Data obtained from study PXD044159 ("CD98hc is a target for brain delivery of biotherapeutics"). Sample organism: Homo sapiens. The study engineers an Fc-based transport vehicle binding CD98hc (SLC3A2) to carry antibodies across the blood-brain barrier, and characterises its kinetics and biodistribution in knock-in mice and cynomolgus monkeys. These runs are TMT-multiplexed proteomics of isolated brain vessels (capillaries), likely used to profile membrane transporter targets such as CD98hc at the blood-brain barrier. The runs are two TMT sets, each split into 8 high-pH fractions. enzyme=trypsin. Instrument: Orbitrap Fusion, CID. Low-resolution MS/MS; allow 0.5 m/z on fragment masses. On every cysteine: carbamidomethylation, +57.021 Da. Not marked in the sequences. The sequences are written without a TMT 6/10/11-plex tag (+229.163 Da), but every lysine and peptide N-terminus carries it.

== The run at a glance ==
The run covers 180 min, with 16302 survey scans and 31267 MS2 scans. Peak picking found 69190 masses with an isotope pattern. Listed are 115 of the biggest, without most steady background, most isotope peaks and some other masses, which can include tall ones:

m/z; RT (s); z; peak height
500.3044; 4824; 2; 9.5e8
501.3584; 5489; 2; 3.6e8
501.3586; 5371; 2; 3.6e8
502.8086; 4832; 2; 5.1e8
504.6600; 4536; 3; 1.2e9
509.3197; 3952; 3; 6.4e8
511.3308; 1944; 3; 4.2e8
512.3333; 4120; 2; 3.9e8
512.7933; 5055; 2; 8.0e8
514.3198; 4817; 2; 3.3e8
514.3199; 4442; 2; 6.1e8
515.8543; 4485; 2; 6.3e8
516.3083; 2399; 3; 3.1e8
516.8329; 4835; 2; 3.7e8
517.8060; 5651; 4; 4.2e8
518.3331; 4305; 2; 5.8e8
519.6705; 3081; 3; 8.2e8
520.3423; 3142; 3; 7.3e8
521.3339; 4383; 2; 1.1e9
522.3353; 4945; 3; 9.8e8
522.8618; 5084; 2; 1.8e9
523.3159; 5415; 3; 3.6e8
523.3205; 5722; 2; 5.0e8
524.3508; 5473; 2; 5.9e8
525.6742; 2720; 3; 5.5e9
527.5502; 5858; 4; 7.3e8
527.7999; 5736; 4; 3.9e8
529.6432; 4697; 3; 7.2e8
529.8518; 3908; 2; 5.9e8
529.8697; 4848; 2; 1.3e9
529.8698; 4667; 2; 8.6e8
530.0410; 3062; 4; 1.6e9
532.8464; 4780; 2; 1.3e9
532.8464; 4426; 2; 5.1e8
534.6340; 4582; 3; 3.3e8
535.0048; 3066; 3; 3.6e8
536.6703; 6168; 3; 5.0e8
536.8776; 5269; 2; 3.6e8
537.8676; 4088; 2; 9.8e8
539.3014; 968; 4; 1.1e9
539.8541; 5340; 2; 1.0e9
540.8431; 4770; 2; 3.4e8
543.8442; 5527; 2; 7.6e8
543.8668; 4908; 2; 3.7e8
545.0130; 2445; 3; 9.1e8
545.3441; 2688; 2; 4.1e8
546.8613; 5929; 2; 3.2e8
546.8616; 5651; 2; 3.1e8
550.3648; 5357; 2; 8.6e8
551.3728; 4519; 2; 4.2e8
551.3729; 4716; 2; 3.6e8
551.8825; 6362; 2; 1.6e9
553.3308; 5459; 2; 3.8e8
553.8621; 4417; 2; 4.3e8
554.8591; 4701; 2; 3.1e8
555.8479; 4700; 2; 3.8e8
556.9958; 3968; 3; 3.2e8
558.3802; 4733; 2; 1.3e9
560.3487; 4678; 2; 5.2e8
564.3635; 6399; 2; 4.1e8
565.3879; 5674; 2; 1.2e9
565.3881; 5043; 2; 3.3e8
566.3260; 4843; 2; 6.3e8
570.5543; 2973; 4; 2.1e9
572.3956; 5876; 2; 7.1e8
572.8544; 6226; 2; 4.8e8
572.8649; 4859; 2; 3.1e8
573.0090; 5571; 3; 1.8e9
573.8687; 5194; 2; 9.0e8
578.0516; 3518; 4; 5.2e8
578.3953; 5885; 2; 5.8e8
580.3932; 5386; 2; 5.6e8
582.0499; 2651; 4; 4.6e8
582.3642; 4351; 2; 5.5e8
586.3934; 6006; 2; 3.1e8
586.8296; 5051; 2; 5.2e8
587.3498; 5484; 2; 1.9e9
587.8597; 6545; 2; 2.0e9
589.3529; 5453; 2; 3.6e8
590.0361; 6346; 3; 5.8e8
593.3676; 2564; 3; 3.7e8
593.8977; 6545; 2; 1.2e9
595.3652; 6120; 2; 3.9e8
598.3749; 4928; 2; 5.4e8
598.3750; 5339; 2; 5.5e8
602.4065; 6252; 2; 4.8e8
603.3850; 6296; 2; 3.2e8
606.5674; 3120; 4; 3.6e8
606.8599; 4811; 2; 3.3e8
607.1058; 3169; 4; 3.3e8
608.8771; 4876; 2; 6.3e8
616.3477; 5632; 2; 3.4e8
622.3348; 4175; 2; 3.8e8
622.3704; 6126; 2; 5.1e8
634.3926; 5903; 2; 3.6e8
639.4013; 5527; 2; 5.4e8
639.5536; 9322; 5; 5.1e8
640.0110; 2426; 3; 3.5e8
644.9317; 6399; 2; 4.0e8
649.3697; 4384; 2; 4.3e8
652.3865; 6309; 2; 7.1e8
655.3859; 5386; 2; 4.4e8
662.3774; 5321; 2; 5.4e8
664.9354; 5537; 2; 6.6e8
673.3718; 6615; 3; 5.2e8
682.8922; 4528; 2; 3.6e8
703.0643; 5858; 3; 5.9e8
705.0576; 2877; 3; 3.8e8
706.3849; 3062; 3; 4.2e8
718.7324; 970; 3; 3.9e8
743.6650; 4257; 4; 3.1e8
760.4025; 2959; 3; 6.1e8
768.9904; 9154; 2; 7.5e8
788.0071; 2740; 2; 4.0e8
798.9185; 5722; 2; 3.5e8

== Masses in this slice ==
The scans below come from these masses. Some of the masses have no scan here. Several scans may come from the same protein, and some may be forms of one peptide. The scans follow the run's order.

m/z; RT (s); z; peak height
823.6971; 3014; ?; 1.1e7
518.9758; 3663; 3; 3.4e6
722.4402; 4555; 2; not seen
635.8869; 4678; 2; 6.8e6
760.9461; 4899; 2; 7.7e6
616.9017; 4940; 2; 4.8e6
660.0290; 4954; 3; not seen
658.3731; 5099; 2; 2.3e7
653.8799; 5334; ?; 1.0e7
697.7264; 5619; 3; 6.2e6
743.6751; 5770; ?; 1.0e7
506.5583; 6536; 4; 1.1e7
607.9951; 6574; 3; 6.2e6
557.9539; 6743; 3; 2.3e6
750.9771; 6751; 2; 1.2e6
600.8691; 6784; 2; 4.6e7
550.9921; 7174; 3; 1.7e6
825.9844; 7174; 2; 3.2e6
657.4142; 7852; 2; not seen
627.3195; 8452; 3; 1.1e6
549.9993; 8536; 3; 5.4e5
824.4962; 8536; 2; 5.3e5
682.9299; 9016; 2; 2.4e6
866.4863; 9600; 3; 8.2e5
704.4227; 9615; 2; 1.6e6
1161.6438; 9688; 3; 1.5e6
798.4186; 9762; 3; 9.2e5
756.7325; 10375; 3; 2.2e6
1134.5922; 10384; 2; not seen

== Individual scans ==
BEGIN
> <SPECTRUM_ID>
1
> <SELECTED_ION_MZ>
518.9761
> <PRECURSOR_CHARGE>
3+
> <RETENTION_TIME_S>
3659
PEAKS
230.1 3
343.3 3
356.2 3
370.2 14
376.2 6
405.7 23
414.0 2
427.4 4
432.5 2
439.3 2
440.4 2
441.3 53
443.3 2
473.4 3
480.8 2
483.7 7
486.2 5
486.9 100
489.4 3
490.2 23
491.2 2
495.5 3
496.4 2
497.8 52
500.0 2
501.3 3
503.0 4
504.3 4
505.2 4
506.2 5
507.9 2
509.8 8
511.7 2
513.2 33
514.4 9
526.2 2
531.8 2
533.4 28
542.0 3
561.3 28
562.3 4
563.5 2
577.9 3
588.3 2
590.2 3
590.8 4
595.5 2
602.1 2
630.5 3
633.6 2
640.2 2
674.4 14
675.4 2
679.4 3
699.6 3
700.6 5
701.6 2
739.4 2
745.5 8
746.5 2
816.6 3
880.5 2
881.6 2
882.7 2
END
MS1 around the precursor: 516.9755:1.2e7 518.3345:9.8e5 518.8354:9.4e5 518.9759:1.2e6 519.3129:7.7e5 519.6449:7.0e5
Peptide: FAGPHAALANK - 0.99
From: Eukaryotic translation initiation factor 2A (EIF2A, Q9BY44)
Fragment matches:
370.2,b5^2
376.2,y1
405.7,b6^2
441.3,b7^2
490.2,y2
491.2,y2 isotope
497.8,b8^2
513.2,prec-H2O^3
533.4,b9^2
561.3,y3
562.3,y3 isotope
674.4,y4
675.4,y4 isotope
745.5,y5
746.5,y5 isotope
816.6,y6

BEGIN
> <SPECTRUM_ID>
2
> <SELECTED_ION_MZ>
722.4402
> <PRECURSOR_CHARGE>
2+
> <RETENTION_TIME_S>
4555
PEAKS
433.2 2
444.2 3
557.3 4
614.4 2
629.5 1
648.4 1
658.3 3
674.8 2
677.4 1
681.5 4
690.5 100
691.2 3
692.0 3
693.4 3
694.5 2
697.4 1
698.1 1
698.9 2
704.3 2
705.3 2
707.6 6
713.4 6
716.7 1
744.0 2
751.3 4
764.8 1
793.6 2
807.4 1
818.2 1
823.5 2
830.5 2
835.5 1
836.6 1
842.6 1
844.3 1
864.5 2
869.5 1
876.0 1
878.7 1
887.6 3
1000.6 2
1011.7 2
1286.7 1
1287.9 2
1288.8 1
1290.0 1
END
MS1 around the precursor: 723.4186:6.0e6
Peptide: TLLHTLCK - 0.40
From: Cytoskeleton-associated protein 5 (CKAP5, Q14008), if the peptide is right
Fragment matches:
713.4,prec-H2O^2
887.6,y5
1000.6,y6

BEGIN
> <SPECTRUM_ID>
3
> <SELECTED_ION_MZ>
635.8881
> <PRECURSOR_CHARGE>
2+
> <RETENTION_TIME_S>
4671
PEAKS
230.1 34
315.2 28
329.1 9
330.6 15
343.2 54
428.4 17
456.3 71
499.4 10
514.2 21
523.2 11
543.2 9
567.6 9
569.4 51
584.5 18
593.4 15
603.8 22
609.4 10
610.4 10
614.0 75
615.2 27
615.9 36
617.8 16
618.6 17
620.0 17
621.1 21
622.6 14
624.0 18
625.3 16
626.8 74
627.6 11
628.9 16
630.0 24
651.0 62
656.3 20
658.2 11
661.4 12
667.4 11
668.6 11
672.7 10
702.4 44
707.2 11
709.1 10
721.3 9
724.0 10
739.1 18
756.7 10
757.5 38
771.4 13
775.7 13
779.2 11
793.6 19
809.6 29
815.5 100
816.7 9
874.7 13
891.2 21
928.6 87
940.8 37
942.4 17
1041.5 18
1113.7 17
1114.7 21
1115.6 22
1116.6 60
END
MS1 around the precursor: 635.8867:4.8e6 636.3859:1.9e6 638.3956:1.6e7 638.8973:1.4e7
Peptide: LIISTPNQR - 0.70
From: Histone-lysine N-methyltransferase NSD3 (NSD3, Q9BZ95), if the peptide is right
Fragment matches:
315.2,a1
343.2,b1
428.4,a2
456.3,b2
514.2,y4
569.4,b3
626.8,prec-H2O^2
656.3,b4
702.4,y6
757.5,b5
815.5,y7
928.6,y8

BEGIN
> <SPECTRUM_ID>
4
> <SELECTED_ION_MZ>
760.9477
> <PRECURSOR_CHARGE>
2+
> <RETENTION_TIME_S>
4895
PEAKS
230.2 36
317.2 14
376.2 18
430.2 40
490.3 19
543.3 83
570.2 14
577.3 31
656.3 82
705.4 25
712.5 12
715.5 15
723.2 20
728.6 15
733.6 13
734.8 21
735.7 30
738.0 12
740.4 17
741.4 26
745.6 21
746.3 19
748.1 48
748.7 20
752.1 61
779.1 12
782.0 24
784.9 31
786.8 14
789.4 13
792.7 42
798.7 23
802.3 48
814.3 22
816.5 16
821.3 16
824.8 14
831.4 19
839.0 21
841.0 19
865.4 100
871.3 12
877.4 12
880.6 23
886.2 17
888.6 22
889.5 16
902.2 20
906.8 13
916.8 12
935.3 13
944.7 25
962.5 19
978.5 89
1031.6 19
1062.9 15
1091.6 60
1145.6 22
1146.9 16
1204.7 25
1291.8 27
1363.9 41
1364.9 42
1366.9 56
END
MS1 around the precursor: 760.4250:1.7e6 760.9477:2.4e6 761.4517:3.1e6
Peptide: SLLICQSNK - 0.99
From: Sushi repeat-containing protein SRPX (SRPX, P78539)
Fragment matches:
317.2,b1
376.2,y1
430.2,b2
490.3,y2
543.3,b3
577.3,y3
656.3,b4
705.4,y4
752.1,prec-H2O^2
816.5,b5
865.4,y5
978.5,y6
1031.6,b7
1091.6,y7
1145.6,b8
1204.7,y8

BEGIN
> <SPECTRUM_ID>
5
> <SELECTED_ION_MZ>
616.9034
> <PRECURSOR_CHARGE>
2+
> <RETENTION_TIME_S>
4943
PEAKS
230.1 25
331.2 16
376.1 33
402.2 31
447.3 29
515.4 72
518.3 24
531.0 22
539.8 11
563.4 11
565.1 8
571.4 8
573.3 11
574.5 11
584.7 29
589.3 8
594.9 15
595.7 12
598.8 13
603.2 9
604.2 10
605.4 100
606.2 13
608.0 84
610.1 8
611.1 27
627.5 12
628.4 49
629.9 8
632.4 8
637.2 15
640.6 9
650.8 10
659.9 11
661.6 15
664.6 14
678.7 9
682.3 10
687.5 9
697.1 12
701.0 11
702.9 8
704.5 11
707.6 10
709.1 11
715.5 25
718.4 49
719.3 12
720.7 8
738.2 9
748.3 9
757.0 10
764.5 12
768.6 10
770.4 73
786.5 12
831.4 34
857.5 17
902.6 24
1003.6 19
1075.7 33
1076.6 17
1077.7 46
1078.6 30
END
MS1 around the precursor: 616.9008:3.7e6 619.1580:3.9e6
Peptide: TALLSAAK - 0.99
From: Diacylglycerol lipase-alpha (DAGLA, Q9Y4D2)
Fragment matches:
331.2,b1
376.1,y1
402.2,b2
447.3,y2
515.4,b3
518.3,y3
605.4,y4
606.2,y4 isotope
608.0,prec-H2O^2
628.4,b4
715.5,b5
718.4,y5
719.3,y5 isotope
768.6,b6-H2O
786.5,b6
831.4,y6
857.5,b7
902.6,y7

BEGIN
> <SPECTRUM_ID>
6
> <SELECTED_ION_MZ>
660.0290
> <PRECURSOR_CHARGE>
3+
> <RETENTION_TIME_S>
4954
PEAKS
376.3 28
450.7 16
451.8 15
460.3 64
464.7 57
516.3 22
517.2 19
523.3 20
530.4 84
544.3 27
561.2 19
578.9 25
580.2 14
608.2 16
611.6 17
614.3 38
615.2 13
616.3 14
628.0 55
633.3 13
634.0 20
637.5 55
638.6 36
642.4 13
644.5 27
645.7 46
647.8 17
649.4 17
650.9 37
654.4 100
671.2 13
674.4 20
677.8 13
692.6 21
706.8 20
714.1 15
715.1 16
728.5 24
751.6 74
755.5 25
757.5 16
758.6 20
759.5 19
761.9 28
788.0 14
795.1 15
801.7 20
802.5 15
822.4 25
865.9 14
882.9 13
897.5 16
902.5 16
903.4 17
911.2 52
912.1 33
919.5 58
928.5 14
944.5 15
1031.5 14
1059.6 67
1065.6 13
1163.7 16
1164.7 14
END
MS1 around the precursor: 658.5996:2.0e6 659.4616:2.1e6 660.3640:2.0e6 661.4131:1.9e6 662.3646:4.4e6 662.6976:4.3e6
Peptide: RCPTLAMPANGGFK - 0.99
From: Sushi repeat-containing protein SRPX (SRPX, P78539)
Fragment matches:
376.3,y1
460.3,y7^2
464.7,b6^2
523.3,y2
530.4,b7^2
561.2,y9^2
578.9,b8^2
580.2,y3
614.3,b9^2
637.5,y4
654.4,prec-H2O^3
728.5,b12^2
751.6,y5
822.4,y6
919.5,y7
928.5,b6
1059.6,b7

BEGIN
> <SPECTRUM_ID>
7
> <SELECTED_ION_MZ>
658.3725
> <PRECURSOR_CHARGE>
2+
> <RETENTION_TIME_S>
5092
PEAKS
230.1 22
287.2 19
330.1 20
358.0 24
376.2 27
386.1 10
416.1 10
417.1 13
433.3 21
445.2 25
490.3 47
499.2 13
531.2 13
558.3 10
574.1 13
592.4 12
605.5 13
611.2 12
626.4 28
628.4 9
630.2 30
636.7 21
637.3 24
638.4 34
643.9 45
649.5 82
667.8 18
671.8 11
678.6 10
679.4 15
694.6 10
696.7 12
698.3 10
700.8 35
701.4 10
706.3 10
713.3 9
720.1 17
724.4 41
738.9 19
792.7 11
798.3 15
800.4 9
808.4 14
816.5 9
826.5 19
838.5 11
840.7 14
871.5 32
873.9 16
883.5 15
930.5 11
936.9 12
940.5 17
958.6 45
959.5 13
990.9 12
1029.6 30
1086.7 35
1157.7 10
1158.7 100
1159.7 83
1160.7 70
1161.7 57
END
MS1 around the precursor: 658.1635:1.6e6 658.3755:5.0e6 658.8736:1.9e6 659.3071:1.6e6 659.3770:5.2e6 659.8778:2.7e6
Peptide: GASFSFGGK - 0.99
From: Protein transport protein Sec31A (SEC31A, O94979)
Fragment matches:
287.2,b1
330.1,a2
358.0,b2
376.2,y1
416.1,y2-NH3
417.1,a3
433.3,y2
445.2,b3
490.3,y3
592.4,b4
637.3,y4
649.5,prec-H2O^2
679.4,b5
724.4,y5
808.4,b6-H2O
826.5,b6
871.5,y6
883.5,b7
940.5,b8
958.6,y7
959.5,y7 isotope
1029.6,y8

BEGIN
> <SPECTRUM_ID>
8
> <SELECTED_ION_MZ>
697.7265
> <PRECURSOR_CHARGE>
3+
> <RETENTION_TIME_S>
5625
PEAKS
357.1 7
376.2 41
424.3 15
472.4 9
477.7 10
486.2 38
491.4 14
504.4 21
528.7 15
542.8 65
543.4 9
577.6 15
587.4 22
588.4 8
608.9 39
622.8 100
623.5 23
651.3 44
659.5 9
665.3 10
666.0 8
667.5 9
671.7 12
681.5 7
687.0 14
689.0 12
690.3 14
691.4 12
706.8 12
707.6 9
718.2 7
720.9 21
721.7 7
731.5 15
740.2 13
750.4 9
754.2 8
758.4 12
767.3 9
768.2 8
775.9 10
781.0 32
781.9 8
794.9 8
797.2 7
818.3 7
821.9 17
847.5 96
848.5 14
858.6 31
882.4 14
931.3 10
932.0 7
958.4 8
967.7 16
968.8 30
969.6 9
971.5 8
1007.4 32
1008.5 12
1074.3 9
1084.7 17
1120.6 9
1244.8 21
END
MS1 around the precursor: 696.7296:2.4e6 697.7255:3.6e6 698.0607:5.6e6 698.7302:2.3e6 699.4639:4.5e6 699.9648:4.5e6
Peptide: KPTWICPVCDK - 0.99
From: E3 SUMO-protein ligase PIAS2 (PIAS2, O75928)
Fragment matches:
376.2,y1
424.3,y5^2
486.2,b4^2
504.4,y6^2
542.8,b5^2
587.4,b1
588.4,b1 isotope
622.8,b6^2
651.3,y3
667.5,b2-NH3
720.9,b8^2
750.4,y4
847.5,y5
848.5,y5 isotope
858.6,b10^2
971.5,b4
1007.4,y6
1008.5,y6 isotope
1084.7,b5
1120.6,y7
1244.8,b6

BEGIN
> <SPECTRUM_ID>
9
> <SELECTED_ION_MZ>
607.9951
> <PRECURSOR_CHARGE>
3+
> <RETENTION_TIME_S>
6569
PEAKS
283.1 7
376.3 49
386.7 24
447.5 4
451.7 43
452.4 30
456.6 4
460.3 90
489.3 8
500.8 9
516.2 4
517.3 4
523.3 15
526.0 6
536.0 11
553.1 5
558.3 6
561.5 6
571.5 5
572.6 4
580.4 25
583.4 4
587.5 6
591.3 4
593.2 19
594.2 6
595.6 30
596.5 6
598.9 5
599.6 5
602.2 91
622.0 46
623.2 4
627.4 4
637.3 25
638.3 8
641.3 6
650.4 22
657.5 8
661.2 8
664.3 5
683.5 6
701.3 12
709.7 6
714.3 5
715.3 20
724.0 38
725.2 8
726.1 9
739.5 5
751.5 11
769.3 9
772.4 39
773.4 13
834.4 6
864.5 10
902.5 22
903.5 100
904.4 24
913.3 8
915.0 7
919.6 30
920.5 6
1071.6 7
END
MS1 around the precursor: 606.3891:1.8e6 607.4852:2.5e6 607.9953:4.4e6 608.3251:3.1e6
Compared with scan 6, the neutral mass is about 156.10 Da lighter. Shared peaks include that scan's y1, y2, y3, y4, y5, y7, y7^2 and y9^2. Moved by the same mass, divided by the ion's charge: that scan's b6 to 772.4 (b5 here), b6^2 to 386.7 (b5^2 here), b7 to 903.5 (b6 here), b7^2 to 452.4 (b6^2 here), b8^2 to 500.8 (b7^2 here).
Peptide: CPTLAMPANGGFK - 0.99
From: Sushi repeat-containing protein SRPX (SRPX, P78539)
Fragment matches:
376.3,y1
386.7,b5^2
452.4,b6^2
460.3,y7^2
500.8,b7^2
523.3,y2
561.5,y9^2
580.4,y3
593.2,b9^2
602.2,prec-H2O^3
622.0,b10^2
637.3,y4
638.3,y4 isotope
641.3,b11-H2O^2
650.4,b11^2
701.3,b4
724.0,b12^2
751.5,y5
772.4,b5
773.4,b5 isotope
902.5,y7-NH3
903.5,b6
904.4,b6 isotope
919.6,y7
920.5,y7 isotope
1071.6,b8

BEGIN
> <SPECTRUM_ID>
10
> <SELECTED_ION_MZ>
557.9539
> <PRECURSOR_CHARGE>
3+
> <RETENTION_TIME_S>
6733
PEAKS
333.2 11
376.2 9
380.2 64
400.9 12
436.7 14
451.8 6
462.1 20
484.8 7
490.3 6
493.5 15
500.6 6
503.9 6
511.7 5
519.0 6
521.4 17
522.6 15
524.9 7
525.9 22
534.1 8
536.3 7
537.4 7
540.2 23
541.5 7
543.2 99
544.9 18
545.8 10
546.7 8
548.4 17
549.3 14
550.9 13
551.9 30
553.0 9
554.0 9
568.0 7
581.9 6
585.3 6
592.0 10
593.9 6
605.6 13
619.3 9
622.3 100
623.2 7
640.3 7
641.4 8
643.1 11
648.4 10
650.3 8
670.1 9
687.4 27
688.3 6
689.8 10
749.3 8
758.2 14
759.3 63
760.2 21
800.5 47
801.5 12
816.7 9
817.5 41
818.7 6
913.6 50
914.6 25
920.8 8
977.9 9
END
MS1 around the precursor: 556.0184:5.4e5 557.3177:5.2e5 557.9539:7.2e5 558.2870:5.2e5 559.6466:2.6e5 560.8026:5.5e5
Peptide: YFFLIHCEGTR - 0.99
From: 1-acyl-sn-glycerol-3-phosphate acyltransferase delta (AGPAT4, Q9NRZ5)
Fragment matches:
333.2,y3
380.2,y6^2
436.7,y7^2
462.1,y4
493.5,y8^2
525.9,b6^2
540.2,b2
551.9,prec-H2O^3
622.3,y5
623.2,y5 isotope
640.3,y10^2
687.4,b3
688.3,b3 isotope
689.8,b9-H2O^2
759.3,y6
760.2,y6 isotope
800.5,b4
801.5,b4 isotope
913.6,b5
914.6,b5 isotope

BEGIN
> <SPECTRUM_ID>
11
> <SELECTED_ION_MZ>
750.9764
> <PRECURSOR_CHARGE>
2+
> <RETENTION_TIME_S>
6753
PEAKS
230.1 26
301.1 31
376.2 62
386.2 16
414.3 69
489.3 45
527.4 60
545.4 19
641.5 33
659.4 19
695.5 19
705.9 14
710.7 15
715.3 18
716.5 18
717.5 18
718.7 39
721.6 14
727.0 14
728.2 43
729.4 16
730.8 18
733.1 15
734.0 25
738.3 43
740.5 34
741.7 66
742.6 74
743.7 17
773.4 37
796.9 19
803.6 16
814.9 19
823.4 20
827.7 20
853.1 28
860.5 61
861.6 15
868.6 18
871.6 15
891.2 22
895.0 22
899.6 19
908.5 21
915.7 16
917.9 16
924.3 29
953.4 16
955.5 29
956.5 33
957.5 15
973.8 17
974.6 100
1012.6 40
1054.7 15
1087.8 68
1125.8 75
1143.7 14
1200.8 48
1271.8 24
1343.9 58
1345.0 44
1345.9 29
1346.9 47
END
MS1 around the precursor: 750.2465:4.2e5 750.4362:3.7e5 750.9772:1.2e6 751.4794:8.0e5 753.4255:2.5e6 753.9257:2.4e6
Peptide: ALLNSGGGIIK - 0.99
From: Schlafen family member 5 (SLFN5, Q08AF3)
Fragment matches:
301.1,b1
376.2,y1
386.2,a2
414.3,b2
489.3,y2
527.4,b3
641.5,b4
659.4,y4
716.5,y5
741.7,prec-H2O^2
773.4,y6
860.5,y7
861.6,y7 isotope
899.6,b8
974.6,y8
1012.6,b9
1087.8,y9
1125.8,b10
1200.8,y10

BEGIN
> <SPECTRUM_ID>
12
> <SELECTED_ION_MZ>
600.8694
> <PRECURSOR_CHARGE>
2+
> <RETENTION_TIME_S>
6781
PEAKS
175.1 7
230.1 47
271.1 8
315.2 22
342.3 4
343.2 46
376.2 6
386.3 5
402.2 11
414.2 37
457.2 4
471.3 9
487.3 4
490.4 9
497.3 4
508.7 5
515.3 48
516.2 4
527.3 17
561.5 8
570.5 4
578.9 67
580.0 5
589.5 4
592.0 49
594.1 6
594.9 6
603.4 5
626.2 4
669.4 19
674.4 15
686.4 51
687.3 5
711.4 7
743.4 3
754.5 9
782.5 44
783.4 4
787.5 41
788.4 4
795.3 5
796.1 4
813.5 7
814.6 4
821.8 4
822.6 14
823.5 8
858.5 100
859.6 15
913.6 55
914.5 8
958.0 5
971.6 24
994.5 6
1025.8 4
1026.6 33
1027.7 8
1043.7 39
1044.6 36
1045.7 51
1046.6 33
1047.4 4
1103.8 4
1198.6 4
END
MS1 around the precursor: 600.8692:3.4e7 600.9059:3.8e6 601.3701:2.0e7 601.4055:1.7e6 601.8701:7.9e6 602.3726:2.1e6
Peptide: LATPGLMIR - 0.99
From: Sodium/potassium-transporting ATPase subunit beta-2 (ATP1B2, P14415)
Fragment matches:
175.1,y1
271.1,y2-NH3
315.2,a1
343.2,b1
386.3,a2
402.2,y3-NH3
414.2,b2
487.3,a3
497.3,b3-H2O
515.3,b3
516.2,b3 isotope
592.0,prec-H2O^2
669.4,b5
686.4,y6
687.3,y6 isotope
754.5,a6
782.5,b6
783.4,b6 isotope
787.5,y7
788.4,y7 isotope
858.5,y8
859.6,y8 isotope
913.6,b7
914.5,b7 isotope
1026.6,b8
1027.7,b8 isotope

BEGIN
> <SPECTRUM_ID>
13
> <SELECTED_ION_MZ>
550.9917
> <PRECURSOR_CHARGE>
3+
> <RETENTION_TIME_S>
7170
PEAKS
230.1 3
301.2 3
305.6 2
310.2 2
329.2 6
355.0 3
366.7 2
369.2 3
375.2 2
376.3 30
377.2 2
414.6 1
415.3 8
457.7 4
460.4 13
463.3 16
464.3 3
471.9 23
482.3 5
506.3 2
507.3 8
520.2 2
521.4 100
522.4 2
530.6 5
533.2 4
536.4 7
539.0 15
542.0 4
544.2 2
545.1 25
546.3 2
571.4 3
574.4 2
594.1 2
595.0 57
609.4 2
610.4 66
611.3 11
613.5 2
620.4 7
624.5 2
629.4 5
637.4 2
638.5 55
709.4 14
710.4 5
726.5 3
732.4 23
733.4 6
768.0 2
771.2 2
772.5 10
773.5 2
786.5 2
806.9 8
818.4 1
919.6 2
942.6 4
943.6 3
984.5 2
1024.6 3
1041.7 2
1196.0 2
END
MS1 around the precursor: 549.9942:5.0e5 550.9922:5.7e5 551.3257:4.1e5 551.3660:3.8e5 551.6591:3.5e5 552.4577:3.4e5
Peptide: ATMAQPLVFSK - 0.99
From: KN motif and ankyrin repeat domain-containing protein 1 (KANK1, Q14678)
Fragment matches:
301.2,b1
366.7,b5^2
376.3,y1
377.2,y1 isotope
415.3,b6^2
460.4,y6^2
463.3,y2
464.3,y2 isotope
471.9,b7^2
521.4,b8^2
533.2,b3
545.1,prec-H2O^3
595.0,b9^2
610.4,y3
611.3,y3 isotope
629.4,b10-H2O^2
638.5,b10^2
709.4,y4
710.4,y4 isotope
732.4,b5
733.4,b5 isotope
919.6,y6
942.6,b7
943.6,b7 isotope
1024.6,b8-NH3
1041.7,b8

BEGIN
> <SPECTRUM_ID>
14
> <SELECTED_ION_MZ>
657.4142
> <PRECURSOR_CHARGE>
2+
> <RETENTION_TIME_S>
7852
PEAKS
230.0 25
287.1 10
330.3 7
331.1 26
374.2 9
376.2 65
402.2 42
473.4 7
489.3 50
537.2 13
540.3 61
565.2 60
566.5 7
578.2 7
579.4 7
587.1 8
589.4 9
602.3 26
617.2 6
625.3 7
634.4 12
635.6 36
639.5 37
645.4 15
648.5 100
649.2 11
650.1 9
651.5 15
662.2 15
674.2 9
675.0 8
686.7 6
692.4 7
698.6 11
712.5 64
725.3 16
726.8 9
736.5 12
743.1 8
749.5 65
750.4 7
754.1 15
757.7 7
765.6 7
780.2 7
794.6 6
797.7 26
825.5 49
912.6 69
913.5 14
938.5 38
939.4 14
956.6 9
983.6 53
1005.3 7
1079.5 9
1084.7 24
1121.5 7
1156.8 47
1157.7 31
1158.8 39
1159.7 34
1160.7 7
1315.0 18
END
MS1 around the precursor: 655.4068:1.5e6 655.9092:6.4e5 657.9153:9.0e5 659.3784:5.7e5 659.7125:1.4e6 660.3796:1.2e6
Peptide: TAYFLLK - 0.99
From: Solute carrier family 66 member 2 (SLC66A2, Q8N2U9)
Fragment matches:
331.1,b1
374.2,a2
376.2,y1
402.2,b2
489.3,y2
537.2,a3
565.2,b3
602.3,y3
648.5,prec-H2O^2
712.5,b4
749.5,y4
750.4,y4 isotope
825.5,b5
912.6,y5
913.5,y5 isotope
938.5,b6
939.4,b6 isotope
983.6,y6

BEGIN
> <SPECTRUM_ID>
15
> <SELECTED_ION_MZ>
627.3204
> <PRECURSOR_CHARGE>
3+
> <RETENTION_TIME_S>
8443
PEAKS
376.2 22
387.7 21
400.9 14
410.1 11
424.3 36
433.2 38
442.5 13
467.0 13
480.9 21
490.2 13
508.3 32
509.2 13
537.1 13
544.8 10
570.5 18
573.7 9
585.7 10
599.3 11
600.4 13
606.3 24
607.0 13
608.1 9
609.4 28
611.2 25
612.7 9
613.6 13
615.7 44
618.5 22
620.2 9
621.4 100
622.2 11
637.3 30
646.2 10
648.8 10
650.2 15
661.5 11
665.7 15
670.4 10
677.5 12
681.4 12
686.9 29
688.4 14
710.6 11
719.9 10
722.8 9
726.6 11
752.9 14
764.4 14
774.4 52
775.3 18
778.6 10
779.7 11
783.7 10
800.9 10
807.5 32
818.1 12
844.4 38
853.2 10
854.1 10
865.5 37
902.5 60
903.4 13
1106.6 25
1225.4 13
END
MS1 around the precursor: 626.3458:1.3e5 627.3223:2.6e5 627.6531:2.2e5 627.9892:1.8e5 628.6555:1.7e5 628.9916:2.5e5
Peptide: FCLNTLQHEWFR - 0.99
From: KN motif and ankyrin repeat domain-containing protein 1 (KANK1, Q14678)
Fragment matches:
387.7,y5^2
433.2,b5^2
480.9,b6-H2O^2
490.2,y3-H2O or b6^2
508.3,y3
509.2,y3 isotope
544.8,b7-H2O^2
615.7,y9^2
621.4,prec-H2O^3
637.3,y4
686.9,b9^2
752.9,y11^2
764.4,b4
774.4,y5
775.3,y5 isotope
865.5,b5
902.5,y6
903.4,y6 isotope
1106.6,b7

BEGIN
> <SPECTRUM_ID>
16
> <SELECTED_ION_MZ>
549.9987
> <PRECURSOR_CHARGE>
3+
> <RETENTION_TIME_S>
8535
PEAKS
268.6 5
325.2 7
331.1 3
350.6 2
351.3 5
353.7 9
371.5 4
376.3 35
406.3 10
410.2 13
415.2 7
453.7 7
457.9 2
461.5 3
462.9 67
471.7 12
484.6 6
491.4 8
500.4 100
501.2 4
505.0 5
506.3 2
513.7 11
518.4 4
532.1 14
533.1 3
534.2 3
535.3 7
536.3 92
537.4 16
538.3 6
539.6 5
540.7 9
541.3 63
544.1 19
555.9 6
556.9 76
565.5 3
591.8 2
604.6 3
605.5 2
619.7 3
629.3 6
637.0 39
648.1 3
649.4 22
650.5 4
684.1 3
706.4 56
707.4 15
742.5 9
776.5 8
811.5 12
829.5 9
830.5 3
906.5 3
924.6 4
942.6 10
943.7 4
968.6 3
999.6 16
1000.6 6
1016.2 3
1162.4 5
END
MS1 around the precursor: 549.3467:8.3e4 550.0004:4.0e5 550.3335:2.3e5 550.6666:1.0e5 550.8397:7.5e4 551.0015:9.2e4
Peptide: AASGLLSIGLCK - 0.99
From: Medium-chain acyl-CoA ligase ACSF2, mitochondrial (ACSF2, Q96CM8)
Fragment matches:
268.6,y2^2
325.2,y3^2
353.7,y4^2
376.3,y1
406.3,b7-H2O^2
410.2,y5^2
462.9,b8-H2O^2
471.7,b8^2
500.4,b9^2
536.3,y2
537.4,y2 isotope
544.1,prec-H2O^3
556.9,b10^2
629.3,b5
637.0,b11^2
649.4,y3
650.5,y3 isotope
706.4,y4
707.4,y4 isotope
742.5,b6
811.5,b7-H2O
829.5,b7
830.5,b7 isotope
906.5,y6
924.6,b8-H2O
942.6,b8
943.7,b8 isotope
999.6,b9
1000.6,b9 isotope

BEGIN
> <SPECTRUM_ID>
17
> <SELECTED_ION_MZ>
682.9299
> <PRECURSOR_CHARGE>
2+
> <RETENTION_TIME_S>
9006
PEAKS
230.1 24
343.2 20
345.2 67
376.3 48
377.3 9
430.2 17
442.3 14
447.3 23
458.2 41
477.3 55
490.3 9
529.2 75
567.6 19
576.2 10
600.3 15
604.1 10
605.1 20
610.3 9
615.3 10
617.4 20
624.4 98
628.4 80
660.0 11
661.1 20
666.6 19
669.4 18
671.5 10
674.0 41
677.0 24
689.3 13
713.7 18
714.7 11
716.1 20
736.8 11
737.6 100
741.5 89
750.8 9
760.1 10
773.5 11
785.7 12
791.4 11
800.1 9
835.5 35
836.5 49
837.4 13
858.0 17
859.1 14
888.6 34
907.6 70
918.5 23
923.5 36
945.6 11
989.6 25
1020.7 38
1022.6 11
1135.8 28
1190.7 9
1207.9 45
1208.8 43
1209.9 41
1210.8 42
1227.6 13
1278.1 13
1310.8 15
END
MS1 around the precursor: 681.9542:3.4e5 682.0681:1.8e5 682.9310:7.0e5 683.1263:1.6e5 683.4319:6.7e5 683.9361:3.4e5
Peptide: DIAVLFTK - 0.99
From: Schlafen family member 5 (SLFN5, Q08AF3)
Fragment matches:
345.2,b1
376.3,y1
377.3,y1 isotope
458.2,b2
477.3,y2
529.2,b3
624.4,y3
628.4,b4
674.0,prec-H2O^2
737.6,y4
741.5,b5
836.5,y5
837.4,y5 isotope
888.6,b6
907.6,y6
989.6,b7
1020.7,y7

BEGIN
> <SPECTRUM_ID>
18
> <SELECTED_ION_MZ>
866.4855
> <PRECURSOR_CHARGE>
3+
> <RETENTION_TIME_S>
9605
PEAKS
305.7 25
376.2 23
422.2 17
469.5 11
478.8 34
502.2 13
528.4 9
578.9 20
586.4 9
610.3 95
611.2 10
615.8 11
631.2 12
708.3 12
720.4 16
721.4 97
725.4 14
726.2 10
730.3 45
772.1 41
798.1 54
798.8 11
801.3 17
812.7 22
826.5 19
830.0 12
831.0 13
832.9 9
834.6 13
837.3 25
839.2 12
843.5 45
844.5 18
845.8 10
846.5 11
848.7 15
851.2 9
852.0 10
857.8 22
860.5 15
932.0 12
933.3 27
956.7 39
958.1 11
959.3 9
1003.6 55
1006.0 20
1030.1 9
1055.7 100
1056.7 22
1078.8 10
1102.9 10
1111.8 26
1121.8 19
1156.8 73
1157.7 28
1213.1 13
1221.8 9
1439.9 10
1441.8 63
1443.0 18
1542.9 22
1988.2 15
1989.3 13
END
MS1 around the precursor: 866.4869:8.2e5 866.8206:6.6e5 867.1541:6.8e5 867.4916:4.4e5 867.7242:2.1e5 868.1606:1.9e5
Peptide: GTVSGVLLVTPNNIMFDPHK - 0.99
From: Oxidation resistance protein 1 (OXR1, Q8N573)
Fragment matches:
305.7,y3^2
376.2,y1
478.8,b8^2
502.2,y6^2
528.4,b9^2
578.9,b10^2
610.3,y3
611.2,y3 isotope
615.8,y8^2
631.2,b5
708.3,y4-NH3
721.4,y10^2
725.4,y4
730.3,b6
772.1,y11^2
798.1,b14^2
812.7,y12-H2O^2
843.5,b7
844.5,b7 isotope
860.5,prec-H2O^3
956.7,b8
1003.6,y6
1055.7,b9
1056.7,b9 isotope
1102.9,b19-H2O^2
1111.8,b19^2
1156.8,b10
1157.7,b10 isotope
1441.8,y10
1443.0,y10 isotope
1542.9,y11
1988.2,b17
1989.3,b17 isotope

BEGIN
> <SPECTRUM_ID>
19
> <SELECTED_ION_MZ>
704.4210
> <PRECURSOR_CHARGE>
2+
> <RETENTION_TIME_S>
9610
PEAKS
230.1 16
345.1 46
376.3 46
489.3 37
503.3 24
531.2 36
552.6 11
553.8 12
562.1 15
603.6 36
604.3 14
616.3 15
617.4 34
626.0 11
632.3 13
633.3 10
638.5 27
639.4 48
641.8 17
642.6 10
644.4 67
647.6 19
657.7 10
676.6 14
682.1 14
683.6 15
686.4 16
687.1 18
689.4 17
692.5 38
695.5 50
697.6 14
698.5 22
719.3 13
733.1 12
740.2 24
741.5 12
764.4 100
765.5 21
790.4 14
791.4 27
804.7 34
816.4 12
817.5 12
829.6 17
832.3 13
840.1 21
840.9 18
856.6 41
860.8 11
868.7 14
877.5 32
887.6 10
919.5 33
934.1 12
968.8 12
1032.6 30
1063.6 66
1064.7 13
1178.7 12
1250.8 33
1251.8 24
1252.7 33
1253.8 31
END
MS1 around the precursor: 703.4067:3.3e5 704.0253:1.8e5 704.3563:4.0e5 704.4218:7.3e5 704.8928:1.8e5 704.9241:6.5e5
Peptide: DWIFQLK - 0.99
From: Netrin receptor UNC5B (UNC5B, Q8IZJ1)
Fragment matches:
345.1,b1
376.3,y1
489.3,y2
503.3,a2
531.2,b2
616.3,a3
617.4,y3
644.4,b3
695.5,prec-H2O^2
764.4,y4
765.5,y4 isotope
791.4,b4
877.5,y5
919.5,b5
1032.6,b6
1063.6,y6
1064.7,y6 isotope

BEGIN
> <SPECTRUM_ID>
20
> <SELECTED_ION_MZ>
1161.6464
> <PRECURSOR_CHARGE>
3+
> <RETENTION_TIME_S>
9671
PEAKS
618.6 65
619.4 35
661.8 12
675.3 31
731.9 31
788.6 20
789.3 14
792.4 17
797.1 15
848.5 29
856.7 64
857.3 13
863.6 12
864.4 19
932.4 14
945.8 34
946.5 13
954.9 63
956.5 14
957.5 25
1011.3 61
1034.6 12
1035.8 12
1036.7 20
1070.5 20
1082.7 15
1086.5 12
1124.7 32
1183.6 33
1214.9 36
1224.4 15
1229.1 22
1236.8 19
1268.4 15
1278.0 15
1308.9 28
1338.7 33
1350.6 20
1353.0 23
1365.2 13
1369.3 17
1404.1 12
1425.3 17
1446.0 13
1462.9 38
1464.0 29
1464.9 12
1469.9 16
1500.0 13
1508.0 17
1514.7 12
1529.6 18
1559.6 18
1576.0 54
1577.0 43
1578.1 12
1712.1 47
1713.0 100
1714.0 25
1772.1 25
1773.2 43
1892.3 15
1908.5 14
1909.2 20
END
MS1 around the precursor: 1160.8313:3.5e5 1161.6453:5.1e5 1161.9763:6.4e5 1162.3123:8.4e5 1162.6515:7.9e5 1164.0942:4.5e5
Peptide: HIAQLAGNSDLILPVPAFNVINGGSHAGNK - 0.90
From: Gamma-enolase (ENO2, P09104)
Fragment matches:
618.6,y4
675.3,b11^2
731.9,b12^2
792.4,b5
856.7,y15^2
863.6,b6
954.9,y17^2
956.5,y8
1011.3,y18^2
1034.6,b8
1070.5,y9
1183.6,y10
1236.8,b10
1365.2,b25^2
1462.9,b12
1464.0,b12 isotope
1576.0,b13
1577.0,b13 isotope
1712.1,y15
1772.1,b15

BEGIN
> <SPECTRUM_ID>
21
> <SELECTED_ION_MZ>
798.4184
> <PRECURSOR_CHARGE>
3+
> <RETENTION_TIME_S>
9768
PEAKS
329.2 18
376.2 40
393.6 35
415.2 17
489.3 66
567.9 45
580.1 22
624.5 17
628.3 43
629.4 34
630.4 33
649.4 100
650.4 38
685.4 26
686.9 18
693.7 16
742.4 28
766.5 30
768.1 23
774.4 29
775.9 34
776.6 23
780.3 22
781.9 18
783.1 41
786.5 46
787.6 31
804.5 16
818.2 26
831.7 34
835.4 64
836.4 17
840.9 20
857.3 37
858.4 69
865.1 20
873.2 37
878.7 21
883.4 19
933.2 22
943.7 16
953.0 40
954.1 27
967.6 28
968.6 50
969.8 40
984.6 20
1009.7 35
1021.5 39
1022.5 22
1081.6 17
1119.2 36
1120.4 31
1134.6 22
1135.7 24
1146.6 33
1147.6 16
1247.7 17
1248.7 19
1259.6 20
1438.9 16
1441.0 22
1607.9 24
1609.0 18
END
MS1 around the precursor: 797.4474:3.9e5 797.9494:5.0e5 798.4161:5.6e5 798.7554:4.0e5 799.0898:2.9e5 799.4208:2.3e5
Peptide: GQSFSVWILCEAHCLK - 0.99
From: Galectin-9B (LGALS9B, Q3B8N2) (or a close relative)
Fragment matches:
376.2,y1
415.2,b2
489.3,y2
567.9,b8^2
624.5,b9^2
649.4,y3 or b4
686.9,y9^2
780.3,y10^2
786.5,y4
804.5,b12^2
835.4,b6
836.4,b6 isotope
857.3,y5
873.2,y12^2 or b13^2
953.0,b14^2
1009.7,b15^2
1021.5,b7
1022.5,b7 isotope
1134.6,b8
1146.6,y7
1147.6,y7 isotope
1247.7,b9
1259.6,y8
1607.9,b12
1609.0,b12 isotope

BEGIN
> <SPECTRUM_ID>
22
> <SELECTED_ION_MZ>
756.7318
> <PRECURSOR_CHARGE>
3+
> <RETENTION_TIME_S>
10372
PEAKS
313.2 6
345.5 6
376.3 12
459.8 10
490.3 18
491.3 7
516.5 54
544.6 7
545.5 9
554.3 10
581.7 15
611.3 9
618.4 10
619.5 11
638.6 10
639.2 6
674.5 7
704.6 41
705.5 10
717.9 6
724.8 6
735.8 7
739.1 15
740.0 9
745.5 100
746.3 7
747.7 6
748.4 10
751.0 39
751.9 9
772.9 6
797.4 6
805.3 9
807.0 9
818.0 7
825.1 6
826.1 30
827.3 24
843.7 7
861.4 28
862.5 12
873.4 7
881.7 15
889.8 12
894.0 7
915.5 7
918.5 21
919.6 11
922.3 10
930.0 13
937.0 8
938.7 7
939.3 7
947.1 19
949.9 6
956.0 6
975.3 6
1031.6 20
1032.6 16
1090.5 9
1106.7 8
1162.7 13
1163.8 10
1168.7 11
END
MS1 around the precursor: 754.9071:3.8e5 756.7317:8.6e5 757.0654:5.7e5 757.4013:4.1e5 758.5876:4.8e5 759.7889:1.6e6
Peptide: QSVFNIIMNMNEQNK - 0.99
From: Phosphatidylinositol-3,5-bisphosphate 3-phosphatase MTMR6 (MTMR6, Q9Y217)
Fragment matches:
376.3,y1
490.3,y2
491.3,y2 isotope
516.5,b7^2
581.7,b8^2
618.4,y3
619.5,y8^2
704.6,b10^2
751.0,prec-H2O^3
805.3,b5
826.1,b12^2
861.4,y5
862.5,y5 isotope
889.8,b13^2
918.5,b6
919.6,b6 isotope
947.1,b14^2 or y14-H2O^2
956.0,y14^2
1031.6,b7
1032.6,b7 isotope
1106.7,y7
1162.7,b8
1163.8,b8 isotope

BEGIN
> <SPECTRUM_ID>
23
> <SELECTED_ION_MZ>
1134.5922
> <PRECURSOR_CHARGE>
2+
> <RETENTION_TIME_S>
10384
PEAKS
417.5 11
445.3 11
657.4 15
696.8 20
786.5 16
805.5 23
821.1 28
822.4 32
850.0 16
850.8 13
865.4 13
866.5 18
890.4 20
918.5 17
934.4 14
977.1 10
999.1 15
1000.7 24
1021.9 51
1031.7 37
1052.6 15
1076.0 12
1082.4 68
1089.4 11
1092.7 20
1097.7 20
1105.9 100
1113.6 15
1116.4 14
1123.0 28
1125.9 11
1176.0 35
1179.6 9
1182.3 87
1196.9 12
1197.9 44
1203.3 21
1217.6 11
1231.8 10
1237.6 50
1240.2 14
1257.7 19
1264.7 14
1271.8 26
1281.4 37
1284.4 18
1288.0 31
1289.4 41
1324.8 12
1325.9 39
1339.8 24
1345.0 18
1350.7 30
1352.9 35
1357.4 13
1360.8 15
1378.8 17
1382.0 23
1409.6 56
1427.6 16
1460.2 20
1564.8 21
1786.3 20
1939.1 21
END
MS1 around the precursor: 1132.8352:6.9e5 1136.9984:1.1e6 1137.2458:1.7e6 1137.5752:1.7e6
The same neutral mass as scan 22, at another charge and at about the same time. The peaks in common include that scan's b5, b6 and b7.
Peptide: QSVFNIIMNMNEQNK - 0.90
From: Phosphatidylinositol-3,5-bisphosphate 3-phosphatase MTMR6 (MTMR6, Q9Y217)
Fragment matches:
445.3,b2
805.5,b5
890.4,a6
918.5,b6
1031.7,b7
1125.9,prec-H2O^2
1237.6,y8
1350.7,y9

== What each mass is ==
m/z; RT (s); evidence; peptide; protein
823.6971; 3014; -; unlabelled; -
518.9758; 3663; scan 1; FAGPHAALANK; EIF2A
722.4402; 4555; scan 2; TLLHTLCK (only a guess); CKAP5, if the peptide is right
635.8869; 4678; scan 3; LIISTPNQR (uncertain); NSD3, if the peptide is right
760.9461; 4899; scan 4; SLLICQSNK; SRPX
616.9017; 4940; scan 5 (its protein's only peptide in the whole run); TALLSAAK; DAGLA (rests on one peptide)
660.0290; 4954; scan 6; RCPTLAMPANGGFK; SRPX
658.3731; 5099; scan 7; GASFSFGGK; SEC31A
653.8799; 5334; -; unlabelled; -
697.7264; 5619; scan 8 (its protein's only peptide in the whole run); KPTWICPVCDK; PIAS2 (rests on one peptide)
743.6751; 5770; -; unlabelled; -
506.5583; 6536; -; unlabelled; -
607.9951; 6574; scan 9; CPTLAMPANGGFK; SRPX
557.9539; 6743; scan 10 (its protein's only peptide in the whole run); YFFLIHCEGTR; AGPAT4 (rests on one peptide)
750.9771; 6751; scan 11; ALLNSGGGIIK; SLFN5
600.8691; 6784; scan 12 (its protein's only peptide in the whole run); LATPGLMIR; ATP1B2 (rests on one peptide)
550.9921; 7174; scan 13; ATMAQPLVFSK; KANK1
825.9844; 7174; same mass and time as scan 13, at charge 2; ATMAQPLVFSK; KANK1
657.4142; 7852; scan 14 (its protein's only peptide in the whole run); TAYFLLK; SLC66A2 (rests on one peptide)
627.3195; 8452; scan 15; FCLNTLQHEWFR; KANK1
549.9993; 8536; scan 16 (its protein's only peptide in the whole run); AASGLLSIGLCK; ACSF2 (rests on one peptide)
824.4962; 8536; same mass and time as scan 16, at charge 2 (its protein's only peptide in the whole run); AASGLLSIGLCK; ACSF2 (rests on one peptide)
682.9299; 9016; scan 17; DIAVLFTK; SLFN5
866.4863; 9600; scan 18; GTVSGVLLVTPNNIMFDPHK; OXR1
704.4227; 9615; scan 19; DWIFQLK; UNC5B
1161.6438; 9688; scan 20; HIAQLAGNSDLILPVPAFNVINGGSHAGNK; ENO2
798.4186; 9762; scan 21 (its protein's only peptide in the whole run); GQSFSVWILCEAHCLK; LGALS9B (or a close relative) (rests on one peptide)
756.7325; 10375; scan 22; QSVFNIIMNMNEQNK; MTMR6
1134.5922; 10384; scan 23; QSVFNIIMNMNEQNK; MTMR6

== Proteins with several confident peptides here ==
- Scans 4, 6 and 9: 3 peptides of Sushi repeat-containing protein SRPX (SRPX, P78539). These scans cover residues 99-107 and 119-132 of its 464 residues.
- Scans 11 and 17: 2 peptides of Schlafen family member 5 (SLFN5, Q08AF3). These scans cover residues 49-59 and 789-796 of its 891 residues.
- Scans 13 and 15: 2 peptides of KN motif and ankyrin repeat domain-containing protein 1 (KANK1, Q14678). These scans cover residues 504-514 and 1113-1124 of its 1352 residues.